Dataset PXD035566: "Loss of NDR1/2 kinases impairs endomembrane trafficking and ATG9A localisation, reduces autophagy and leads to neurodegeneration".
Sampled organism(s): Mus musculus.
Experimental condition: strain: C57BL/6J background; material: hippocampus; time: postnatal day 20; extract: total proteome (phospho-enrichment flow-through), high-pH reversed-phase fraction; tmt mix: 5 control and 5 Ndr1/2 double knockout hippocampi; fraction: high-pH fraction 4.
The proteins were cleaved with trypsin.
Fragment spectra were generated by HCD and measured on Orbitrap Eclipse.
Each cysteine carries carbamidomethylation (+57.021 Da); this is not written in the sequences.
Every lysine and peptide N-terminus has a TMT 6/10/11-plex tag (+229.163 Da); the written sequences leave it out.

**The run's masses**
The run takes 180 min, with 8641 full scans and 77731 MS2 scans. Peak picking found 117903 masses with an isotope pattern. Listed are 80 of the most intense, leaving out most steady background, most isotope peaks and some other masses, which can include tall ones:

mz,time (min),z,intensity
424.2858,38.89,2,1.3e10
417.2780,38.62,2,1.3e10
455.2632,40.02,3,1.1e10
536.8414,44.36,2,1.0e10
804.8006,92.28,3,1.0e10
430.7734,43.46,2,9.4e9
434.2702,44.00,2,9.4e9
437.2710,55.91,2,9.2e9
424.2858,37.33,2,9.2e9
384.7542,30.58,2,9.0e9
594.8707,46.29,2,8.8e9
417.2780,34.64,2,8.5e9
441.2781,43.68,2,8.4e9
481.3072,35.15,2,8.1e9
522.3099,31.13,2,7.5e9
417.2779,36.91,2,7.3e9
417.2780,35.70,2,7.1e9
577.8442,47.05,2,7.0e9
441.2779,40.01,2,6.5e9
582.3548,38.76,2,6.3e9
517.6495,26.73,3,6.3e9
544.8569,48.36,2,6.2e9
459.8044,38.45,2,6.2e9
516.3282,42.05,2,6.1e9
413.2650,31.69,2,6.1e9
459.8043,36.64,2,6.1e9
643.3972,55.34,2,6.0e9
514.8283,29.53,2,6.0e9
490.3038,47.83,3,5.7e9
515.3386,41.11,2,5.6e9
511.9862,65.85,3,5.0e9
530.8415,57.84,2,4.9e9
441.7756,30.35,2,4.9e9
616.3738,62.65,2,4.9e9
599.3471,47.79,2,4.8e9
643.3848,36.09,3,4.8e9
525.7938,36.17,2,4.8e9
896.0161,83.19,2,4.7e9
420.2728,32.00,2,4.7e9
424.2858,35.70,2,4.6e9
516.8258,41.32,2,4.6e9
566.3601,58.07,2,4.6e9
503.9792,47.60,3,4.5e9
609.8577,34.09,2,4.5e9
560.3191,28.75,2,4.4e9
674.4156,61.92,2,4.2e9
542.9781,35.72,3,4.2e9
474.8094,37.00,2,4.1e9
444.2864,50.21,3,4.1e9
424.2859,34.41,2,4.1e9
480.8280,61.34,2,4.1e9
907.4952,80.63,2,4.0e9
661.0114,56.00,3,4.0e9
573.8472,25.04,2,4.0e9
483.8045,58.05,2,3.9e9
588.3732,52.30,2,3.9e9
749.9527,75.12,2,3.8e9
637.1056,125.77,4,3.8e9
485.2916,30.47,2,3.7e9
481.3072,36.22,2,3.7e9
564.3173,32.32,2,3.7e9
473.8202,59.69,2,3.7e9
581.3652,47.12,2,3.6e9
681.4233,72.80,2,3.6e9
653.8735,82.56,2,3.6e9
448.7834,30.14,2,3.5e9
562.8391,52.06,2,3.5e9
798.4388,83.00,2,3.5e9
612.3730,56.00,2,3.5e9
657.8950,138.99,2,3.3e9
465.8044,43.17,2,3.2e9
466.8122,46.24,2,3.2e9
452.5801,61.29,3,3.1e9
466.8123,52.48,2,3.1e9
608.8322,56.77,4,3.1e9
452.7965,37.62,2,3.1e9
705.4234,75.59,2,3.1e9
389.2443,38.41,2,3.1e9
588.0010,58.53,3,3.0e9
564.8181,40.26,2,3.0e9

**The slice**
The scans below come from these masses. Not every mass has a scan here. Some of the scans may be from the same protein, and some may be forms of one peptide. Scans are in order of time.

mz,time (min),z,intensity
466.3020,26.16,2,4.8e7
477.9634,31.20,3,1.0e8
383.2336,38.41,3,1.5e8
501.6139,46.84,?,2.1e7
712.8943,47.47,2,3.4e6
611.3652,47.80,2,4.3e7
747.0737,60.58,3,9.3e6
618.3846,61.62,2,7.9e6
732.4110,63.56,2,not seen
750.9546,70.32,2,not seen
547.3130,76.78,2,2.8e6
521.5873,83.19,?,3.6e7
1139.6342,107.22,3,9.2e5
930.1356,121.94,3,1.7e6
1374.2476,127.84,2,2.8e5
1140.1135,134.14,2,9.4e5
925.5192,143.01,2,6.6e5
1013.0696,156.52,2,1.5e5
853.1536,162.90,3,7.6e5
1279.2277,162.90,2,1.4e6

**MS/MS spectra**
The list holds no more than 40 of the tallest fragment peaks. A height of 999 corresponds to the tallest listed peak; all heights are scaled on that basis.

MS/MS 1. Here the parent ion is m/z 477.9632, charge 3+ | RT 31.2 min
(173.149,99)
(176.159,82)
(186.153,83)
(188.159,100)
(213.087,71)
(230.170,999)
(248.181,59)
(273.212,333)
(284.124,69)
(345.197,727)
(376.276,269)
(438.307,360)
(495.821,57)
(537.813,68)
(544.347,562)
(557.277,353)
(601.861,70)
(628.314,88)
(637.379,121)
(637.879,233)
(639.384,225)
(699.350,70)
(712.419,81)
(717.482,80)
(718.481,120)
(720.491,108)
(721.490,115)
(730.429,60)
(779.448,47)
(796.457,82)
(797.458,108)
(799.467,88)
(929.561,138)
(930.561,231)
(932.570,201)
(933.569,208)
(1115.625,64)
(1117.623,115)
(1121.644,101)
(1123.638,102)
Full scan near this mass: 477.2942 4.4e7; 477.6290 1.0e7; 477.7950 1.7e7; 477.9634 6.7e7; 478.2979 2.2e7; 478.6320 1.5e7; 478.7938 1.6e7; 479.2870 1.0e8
Best candidate: DPDAAKK (99%)
Peak assignments: whole tag at 230.170, internal PDA at 284.124, b1 at 345.197, y1 at 376.276, y4^2 at 438.307, y5^2 at 495.821, y6^2 at 544.347, b3 at 557.277, b4 at 628.314, b5 at 699.350, internal PDAAK at 712.419

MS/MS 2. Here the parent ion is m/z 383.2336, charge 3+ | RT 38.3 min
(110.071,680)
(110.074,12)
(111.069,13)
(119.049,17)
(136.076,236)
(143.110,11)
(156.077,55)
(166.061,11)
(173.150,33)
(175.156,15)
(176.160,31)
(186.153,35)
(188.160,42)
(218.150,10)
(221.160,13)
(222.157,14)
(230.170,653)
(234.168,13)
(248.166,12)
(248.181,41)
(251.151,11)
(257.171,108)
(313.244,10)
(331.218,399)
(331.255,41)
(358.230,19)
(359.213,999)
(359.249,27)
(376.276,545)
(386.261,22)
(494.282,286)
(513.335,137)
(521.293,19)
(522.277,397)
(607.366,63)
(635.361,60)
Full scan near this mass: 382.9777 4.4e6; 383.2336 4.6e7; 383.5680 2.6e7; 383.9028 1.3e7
Best candidate: no reliable match

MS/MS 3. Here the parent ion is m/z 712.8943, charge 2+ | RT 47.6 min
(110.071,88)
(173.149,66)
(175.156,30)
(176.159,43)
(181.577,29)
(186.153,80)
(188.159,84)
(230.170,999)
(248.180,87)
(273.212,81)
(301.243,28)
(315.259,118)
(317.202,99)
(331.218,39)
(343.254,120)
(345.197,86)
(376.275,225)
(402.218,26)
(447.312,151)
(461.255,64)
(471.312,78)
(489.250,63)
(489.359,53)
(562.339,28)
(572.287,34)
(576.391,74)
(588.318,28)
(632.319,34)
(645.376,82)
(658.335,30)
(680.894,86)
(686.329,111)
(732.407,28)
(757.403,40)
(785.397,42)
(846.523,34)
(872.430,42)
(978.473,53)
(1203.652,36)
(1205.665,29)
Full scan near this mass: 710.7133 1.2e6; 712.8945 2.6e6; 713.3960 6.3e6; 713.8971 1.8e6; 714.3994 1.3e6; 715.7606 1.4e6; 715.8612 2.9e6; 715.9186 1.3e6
Best candidate: IQSSSMDAK (99%)
Peak assignments: whole tag at 230.170, a1 at 315.259, b1 at 343.254, y1 at 376.275, y2 at 447.312, b2 at 471.312, y3 at 562.339, b4 at 645.376, b5 at 732.407, b7 at 978.473

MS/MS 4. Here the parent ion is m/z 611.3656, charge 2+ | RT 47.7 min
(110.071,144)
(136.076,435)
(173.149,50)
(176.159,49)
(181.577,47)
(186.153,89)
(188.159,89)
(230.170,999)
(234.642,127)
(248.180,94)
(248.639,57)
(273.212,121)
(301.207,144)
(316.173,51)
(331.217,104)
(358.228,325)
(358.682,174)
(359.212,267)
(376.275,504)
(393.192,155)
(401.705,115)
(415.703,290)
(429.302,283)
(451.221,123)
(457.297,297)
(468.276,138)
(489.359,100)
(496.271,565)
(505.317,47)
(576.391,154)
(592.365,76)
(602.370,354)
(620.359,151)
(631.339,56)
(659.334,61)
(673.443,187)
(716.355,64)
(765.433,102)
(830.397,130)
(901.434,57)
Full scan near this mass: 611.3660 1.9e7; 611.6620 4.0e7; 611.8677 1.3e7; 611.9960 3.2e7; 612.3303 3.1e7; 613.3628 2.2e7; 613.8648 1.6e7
Best candidate: AGVYPEK (99%)
Peak assignments: Y immonium at 136.076, whole tag at 230.170, a1 at 273.212, b1 at 301.207, b2 at 358.228, y1 at 376.275, a3 at 429.302, b3 at 457.297, y2 at 505.317, a4 at 592.365, y3 at 602.370, b4 at 620.359, y4 at 765.433
Looks chimeric with: EHYGNAMQPSIK, 3+, precursor 611.66. Ions: y2 at 489.359, b2 at 496.271, y3 at 576.391, b3 at 659.334, y4 at 673.443, b4 at 716.355, b5 at 830.397, b6 at 901.434

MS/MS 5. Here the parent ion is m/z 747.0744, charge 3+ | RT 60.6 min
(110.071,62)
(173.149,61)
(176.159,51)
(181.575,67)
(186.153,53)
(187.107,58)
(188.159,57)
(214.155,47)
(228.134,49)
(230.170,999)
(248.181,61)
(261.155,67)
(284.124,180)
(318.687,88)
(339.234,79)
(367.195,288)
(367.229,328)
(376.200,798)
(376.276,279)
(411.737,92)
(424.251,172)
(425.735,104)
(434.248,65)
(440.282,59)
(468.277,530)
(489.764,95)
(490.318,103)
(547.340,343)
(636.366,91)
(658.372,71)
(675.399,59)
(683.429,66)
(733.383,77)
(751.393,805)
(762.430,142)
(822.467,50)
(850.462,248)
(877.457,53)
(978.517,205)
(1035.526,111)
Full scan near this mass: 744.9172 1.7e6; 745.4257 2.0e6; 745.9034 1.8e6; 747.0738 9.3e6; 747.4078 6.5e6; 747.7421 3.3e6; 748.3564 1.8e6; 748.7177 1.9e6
Best candidate: HTPADVQLIGTDSQGNK (95%)
Peak assignments: H immonium at 110.071, internal VQ at 228.134, whole tag at 230.170, internal PAD at 284.124, b4^2 at 318.687, a1 at 339.234, b5-H2O^2 at 367.195, b1 at 367.229, b5^2 at 376.200, y1 at 376.276, b6^2 at 425.735, a2 at 440.282, b2 at 468.277, b7^2 at 489.764, y2 at 490.318, y3 at 547.340, b4 at 636.366, y4-NH3 at 658.372, y4 at 675.399, b5-H2O at 733.383, b5 at 751.393, y5 at 762.430, a6 at 822.467, b6 at 850.462, y6 at 877.457, b7 at 978.517, y8 at 1035.526

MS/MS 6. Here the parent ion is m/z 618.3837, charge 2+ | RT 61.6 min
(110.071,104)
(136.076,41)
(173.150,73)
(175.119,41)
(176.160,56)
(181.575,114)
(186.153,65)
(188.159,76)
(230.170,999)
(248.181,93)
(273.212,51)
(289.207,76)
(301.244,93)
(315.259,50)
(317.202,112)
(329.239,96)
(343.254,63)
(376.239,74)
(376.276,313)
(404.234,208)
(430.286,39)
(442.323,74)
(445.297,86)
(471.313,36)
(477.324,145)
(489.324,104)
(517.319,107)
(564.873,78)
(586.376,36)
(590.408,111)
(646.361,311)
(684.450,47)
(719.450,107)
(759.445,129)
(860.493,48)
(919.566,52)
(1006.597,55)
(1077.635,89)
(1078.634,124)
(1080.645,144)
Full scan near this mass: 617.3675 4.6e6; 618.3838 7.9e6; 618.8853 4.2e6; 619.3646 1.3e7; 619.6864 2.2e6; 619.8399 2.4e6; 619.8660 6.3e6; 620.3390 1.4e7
Best candidate: SSIELTK (99%)
Peak assignments: whole tag at 230.170, a1 at 289.207, b1 at 317.202, a2 at 376.239, y1 at 376.276, b2 at 404.234, y2 at 477.324, a3 at 489.324, b3 at 517.319, y3 at 590.408, b4 at 646.361, y4 at 719.450, b5 at 759.445, b6 at 860.493, y6 at 919.566

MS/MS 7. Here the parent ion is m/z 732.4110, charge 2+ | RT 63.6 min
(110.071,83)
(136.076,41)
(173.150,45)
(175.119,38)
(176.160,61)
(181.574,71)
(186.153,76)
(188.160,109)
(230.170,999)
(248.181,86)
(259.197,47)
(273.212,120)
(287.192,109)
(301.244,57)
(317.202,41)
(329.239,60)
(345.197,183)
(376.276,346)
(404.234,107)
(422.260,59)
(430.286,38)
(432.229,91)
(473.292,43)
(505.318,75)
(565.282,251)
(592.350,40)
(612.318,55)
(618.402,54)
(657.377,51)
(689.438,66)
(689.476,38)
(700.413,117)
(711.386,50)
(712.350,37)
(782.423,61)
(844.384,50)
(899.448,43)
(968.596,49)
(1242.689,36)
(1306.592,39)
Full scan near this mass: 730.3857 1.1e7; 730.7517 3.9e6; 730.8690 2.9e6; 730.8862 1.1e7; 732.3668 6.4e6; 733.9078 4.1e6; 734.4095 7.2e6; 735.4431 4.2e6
Best candidate: DSPM(ox)VALEK (99%)
Peak assignments: whole tag at 230.170, a1 at 317.202, b1 at 345.197, y1 at 376.276, a2 at 404.234, b2 at 432.229, y2 at 505.318, b4-CH4SO at 612.318, y3 at 618.402, y4 at 689.438, prec-CH4SO^2 at 700.413, b5-CH4SO at 711.386, b6-CH4SO at 782.423, y7-CH4SO at 968.596

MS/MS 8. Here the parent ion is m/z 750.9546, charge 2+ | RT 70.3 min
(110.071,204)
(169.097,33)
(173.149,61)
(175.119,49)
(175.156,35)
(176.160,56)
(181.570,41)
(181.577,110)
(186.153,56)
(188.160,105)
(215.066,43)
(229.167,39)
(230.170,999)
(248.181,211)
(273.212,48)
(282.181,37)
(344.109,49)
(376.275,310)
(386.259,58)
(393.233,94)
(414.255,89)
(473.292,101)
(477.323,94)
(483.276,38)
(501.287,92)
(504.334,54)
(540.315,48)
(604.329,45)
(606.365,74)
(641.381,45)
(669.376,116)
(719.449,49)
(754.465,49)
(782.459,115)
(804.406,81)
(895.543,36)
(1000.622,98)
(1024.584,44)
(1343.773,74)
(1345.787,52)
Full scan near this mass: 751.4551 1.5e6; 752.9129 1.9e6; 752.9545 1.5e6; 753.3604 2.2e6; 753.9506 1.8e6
Best candidate: PSSPALIETK (99%)
Peak assignments: whole tag at 230.170, internal PAL at 282.181, y1 at 376.275, a2 at 386.259, b2 at 414.255, a3 at 473.292, y2 at 477.323, b3-H2O at 483.276, b3 at 501.287, y3 at 606.365, a5 at 641.381, b5 at 669.376, y4 at 719.449, a6 at 754.465, b6 at 782.459, b7 at 895.543, y7 at 1000.622, b8 at 1024.584

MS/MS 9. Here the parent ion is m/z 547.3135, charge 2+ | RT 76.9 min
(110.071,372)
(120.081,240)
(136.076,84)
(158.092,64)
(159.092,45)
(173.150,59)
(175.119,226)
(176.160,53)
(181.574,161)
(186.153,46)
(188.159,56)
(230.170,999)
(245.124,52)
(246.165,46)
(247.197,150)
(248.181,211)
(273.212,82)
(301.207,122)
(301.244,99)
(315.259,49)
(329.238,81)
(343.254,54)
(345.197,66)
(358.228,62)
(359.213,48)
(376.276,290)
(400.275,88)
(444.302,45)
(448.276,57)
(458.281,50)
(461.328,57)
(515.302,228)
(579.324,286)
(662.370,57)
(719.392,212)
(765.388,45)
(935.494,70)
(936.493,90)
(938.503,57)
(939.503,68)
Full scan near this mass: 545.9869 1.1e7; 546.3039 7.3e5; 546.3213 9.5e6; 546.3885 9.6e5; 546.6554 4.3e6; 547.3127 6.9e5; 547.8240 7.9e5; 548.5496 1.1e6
Best candidate: VADFGLSR (85%); or LGDFGLSR (10%)
Peak assignments, taking the likeliest candidate: F immonium at 120.081, y1-NH3 at 158.092, y1 at 175.119, whole tag at 230.170, y2-NH3 at 245.124, a1 at 301.244, b1 at 329.238, b2 at 400.275, b3 at 515.302, y5 at 579.324, b4 at 662.370, b5 at 719.392, y7 at 765.388

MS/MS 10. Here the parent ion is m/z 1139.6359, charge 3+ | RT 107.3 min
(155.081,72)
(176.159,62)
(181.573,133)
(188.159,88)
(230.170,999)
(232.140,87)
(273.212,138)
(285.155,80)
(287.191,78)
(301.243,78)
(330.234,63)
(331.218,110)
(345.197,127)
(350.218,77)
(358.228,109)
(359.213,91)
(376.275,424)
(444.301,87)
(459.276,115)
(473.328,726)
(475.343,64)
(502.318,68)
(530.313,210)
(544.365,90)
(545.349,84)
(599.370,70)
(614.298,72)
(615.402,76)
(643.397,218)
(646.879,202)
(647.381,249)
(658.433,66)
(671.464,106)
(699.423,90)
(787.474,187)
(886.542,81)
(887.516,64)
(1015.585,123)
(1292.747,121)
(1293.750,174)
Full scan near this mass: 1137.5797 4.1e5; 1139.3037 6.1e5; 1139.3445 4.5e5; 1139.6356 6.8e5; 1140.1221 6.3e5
Best candidate: GATALPLRAPDPAITESDSPGVGVAGVAAAPK isolated at M+2 (90%)
Peak assignments: internal PG at 155.081, whole tag at 230.170, internal GVAG at 285.155, b1 at 287.191, a2 at 330.234, b2 at 358.228, y1 at 376.275, b3 at 459.276, y2 at 473.328, a4 at 502.318, b4 at 530.313, y3 at 544.365, y4 at 615.402, b5 at 643.397, b11^2 at 646.879, b11^2 13C at 647.381, b11 at 1292.747, b11 13C at 1293.750

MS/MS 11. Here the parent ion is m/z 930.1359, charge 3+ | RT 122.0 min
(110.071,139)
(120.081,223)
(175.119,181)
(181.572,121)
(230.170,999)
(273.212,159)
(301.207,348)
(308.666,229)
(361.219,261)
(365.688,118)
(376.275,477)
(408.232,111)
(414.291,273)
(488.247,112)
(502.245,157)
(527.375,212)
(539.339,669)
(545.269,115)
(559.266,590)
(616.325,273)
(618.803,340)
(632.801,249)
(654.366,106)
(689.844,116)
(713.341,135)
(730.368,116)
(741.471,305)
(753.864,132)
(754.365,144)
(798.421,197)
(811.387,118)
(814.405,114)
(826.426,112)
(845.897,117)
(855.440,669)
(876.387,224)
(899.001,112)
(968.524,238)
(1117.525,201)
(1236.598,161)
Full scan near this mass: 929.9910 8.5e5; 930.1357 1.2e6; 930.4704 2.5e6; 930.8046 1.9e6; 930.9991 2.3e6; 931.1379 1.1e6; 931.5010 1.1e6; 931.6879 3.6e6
Best candidate: RDDNICNFLEGGSLIGGSDYK (99%)
Peak assignments: F immonium at 120.081, whole tag at 230.170, b3^2 at 308.666, b4^2 at 365.688, y1 at 376.275, b6^2 at 502.245, y2 at 539.339, b7^2 at 559.266, b3 at 616.325, b8^2 at 632.801, y3 at 654.366, b4-NH3 at 713.341, b4 at 730.368, b10^2 at 753.864, b10^2 13C at 754.365, y5 at 798.421, b5-NH3 at 826.426, y6 at 855.440, y7 at 968.524, b7 at 1117.525

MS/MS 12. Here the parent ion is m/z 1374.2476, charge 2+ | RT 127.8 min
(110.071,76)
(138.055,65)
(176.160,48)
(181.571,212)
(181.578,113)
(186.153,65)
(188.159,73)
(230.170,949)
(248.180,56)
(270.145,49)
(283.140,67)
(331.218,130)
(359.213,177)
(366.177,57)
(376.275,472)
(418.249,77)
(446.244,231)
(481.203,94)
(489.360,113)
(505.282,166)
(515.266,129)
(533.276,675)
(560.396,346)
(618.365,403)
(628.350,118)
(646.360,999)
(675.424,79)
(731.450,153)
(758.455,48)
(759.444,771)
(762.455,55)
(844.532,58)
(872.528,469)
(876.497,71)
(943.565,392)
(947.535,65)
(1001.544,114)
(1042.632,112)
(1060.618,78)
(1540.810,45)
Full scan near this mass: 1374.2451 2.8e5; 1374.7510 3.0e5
Best candidate: ESSLILAVTPANM(ox)DLANSDALK (99%)
Peak assignments: whole tag at 230.170, internal TPA at 270.145, internal PAN at 283.140, a1 at 331.218, b1 at 359.213, y1 at 376.275, a2 at 418.249, b2 at 446.244, y2 at 489.360, a3 at 505.282, b3-H2O at 515.266, b3 at 533.276, y3 at 560.396, a4 at 618.365, b4-H2O at 628.350, b4 at 646.360, y4 at 675.424, a5 at 731.450, b5 at 759.444, y5 at 762.455, a6 at 844.532, b6 at 872.528, y6 at 876.497, b7 at 943.565, y7 at 947.535, b8 at 1042.632, y8 at 1060.618, y13-CH4SO at 1540.810

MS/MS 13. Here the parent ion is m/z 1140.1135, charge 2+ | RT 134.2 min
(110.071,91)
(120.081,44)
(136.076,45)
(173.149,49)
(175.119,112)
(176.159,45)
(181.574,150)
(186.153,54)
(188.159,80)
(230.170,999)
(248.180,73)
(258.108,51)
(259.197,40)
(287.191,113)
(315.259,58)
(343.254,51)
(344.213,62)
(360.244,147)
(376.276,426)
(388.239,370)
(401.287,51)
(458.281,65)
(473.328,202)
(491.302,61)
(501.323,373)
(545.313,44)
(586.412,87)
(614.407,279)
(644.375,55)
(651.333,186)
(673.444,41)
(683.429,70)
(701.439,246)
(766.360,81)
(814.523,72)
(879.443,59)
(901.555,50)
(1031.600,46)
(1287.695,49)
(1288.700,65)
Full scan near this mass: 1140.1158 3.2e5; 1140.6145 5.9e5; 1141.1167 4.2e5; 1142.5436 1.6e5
Best candidate: GTLLSLSEQELLDCDK (99%)
Peak assignments: whole tag at 230.170, internal EQ at 258.108, a1 at 259.197, b1 at 287.191, a2 at 360.244, y1 at 376.276, b2 at 388.239, a3 at 473.328, y2 at 491.302, b3 at 501.323, a4 at 586.412, b4 at 614.407, y3 at 651.333, a5 at 673.444, b5-H2O at 683.429, b5 at 701.439, y4 at 766.360, b6 at 814.523, y5 at 879.443, b7 at 901.555, b10 at 1287.695, b10 13C at 1288.700

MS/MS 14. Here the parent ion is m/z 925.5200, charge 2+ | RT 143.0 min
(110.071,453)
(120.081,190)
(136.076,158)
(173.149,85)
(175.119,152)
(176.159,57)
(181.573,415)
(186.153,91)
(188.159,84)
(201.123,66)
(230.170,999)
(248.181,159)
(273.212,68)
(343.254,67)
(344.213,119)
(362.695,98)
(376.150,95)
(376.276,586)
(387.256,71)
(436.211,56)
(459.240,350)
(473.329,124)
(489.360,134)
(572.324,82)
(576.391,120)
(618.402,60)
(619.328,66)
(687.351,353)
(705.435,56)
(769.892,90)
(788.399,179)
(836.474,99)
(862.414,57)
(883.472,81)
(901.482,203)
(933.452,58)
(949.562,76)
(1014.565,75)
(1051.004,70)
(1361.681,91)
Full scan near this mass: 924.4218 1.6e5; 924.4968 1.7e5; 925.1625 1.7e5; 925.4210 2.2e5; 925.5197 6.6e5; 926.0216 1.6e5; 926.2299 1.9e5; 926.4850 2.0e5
Best candidate: NDLDTLLSMEIK (99%)
Peak assignments: whole tag at 230.170, b1 at 344.213, y1 at 376.276, b2 at 459.240, y2 at 489.360, b3 at 572.324, y3 at 618.402, b4 at 687.351, b5 at 788.399, y5 at 836.474, b6-H2O at 883.472, b6 at 901.482, y6 at 949.562, b7 at 1014.565, b10 at 1361.681

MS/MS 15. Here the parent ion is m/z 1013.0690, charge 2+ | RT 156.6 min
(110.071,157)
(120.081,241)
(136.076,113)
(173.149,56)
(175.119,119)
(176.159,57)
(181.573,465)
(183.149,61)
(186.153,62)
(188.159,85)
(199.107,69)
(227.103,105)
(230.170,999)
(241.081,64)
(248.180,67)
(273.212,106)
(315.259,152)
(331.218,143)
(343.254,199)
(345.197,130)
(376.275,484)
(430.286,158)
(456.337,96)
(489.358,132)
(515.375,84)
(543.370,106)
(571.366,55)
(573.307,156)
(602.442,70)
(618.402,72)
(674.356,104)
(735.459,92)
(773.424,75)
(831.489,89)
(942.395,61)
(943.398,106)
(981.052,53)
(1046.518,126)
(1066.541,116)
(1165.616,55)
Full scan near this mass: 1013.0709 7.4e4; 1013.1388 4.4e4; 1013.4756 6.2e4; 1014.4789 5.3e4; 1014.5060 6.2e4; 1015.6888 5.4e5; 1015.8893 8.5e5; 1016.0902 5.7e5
Best candidate: TVLCSFEVLEELK (99%)
Peak assignments: F immonium at 120.081, whole tag at 230.170, b1 at 331.218, y1 at 376.275, b2 at 430.286, y2 at 489.358, a3 at 515.375, b3 at 543.370, y3 at 618.402, b7 at 1066.541, b8 at 1165.616

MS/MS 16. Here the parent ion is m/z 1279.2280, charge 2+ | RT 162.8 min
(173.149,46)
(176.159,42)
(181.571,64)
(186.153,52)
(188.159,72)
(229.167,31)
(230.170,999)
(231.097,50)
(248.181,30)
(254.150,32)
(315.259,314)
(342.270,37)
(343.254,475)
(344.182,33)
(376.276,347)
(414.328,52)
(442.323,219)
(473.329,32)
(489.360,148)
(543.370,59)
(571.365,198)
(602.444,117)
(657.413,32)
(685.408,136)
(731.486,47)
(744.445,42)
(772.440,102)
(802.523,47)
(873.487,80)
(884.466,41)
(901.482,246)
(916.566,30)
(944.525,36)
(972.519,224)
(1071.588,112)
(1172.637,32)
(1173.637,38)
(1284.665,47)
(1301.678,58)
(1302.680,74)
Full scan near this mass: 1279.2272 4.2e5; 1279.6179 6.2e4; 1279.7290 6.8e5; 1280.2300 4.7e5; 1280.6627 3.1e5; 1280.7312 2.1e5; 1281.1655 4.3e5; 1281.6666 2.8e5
Best candidate: IVENSEAVTEILNNAELLK (99%)
Peak assignments: whole tag at 230.170, internal TE at 231.097, a1 at 315.259, b1 at 343.254, internal TEI at 344.182, y1 at 376.276, a2 at 414.328, b2 at 442.323, y2 at 489.360, a3 at 543.370, b3 at 571.365, y3 at 602.444, a4 at 657.413, b4 at 685.408, y4 at 731.486, a5 at 744.445, b5 at 772.440, y5 at 802.523, a6 at 873.487, b6 at 901.482, y6 at 916.566, a7 at 944.525, b7 at 972.519, b8 at 1071.588, b9 at 1172.637, b9 13C at 1173.637, b10 at 1301.678, b10 13C at 1302.680

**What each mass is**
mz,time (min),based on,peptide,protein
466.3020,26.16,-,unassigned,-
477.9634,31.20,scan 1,DPDAAKK,Cplx1
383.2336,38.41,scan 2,unassigned,-
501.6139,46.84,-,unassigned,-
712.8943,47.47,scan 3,IQSSSMDAK,Elmo1
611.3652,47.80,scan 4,AGVYPEK,Dnm2
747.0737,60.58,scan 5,HTPADVQLIGTDSQGNK,Abl2
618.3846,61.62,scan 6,SSIELTK,Elmo1
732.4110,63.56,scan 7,DSPM(ox)VALEK,Adcy3
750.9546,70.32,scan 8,PSSPALIETK,Adcy3
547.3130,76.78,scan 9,VADFGLSR,Abl2 (or a close relative)
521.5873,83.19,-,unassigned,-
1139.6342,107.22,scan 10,GATALPLRAPDPAITESDSPGVGVAGVAAAPK isolated at M+2,Abl2
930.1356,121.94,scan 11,RDDNICNFLEGGSLIGGSDYK,Ap3s2
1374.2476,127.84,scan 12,ESSLILAVTPANM(ox)DLANSDALK,Dnm2
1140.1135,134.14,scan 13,GTLLSLSEQELLDCDK,Ctsf
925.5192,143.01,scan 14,NDLDTLLSMEIK,Elmo1
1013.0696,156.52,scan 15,TVLCSFEVLEELK,Ctsf
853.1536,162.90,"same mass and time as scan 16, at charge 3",IVENSEAVTEILNNAELLK,Psmd5
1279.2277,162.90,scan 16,IVENSEAVTEILNNAELLK,Psmd5

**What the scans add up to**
- Scans 3, 6 and 14: 3 peptides of Engulfment and cell motility protein 1 (Elmo1, Q8BPU7). These scans cover residues 92-100, 416-422 and 684-695 of its 727 residues.
- Scans 4 and 12: 2 peptides of Dynamin-2 (Dnm2, P39054). These scans cover residues 167-188 and 623-629 of its 870 residues.
- Scans 5, 9 and 10: 3 peptides of Tyrosine-protein kinase ABL2 (Abl2, Q4JIM5). These scans cover residues 425-432, 858-889 and 941-957 of its 1182 residues. 1 of the peptides could also come from a close relative.
- Scans 7 and 8: 2 peptides of Adenylate cyclase type 3 (Adcy3, Q8VHH7). These scans cover residues 522-531 and 810-818 of its 1145 residues.
- Scans 13 and 15: 2 peptides of Cathepsin F (Ctsf, Q9R013). These scans cover residues 105-117 and 291-306 of its 462 residues.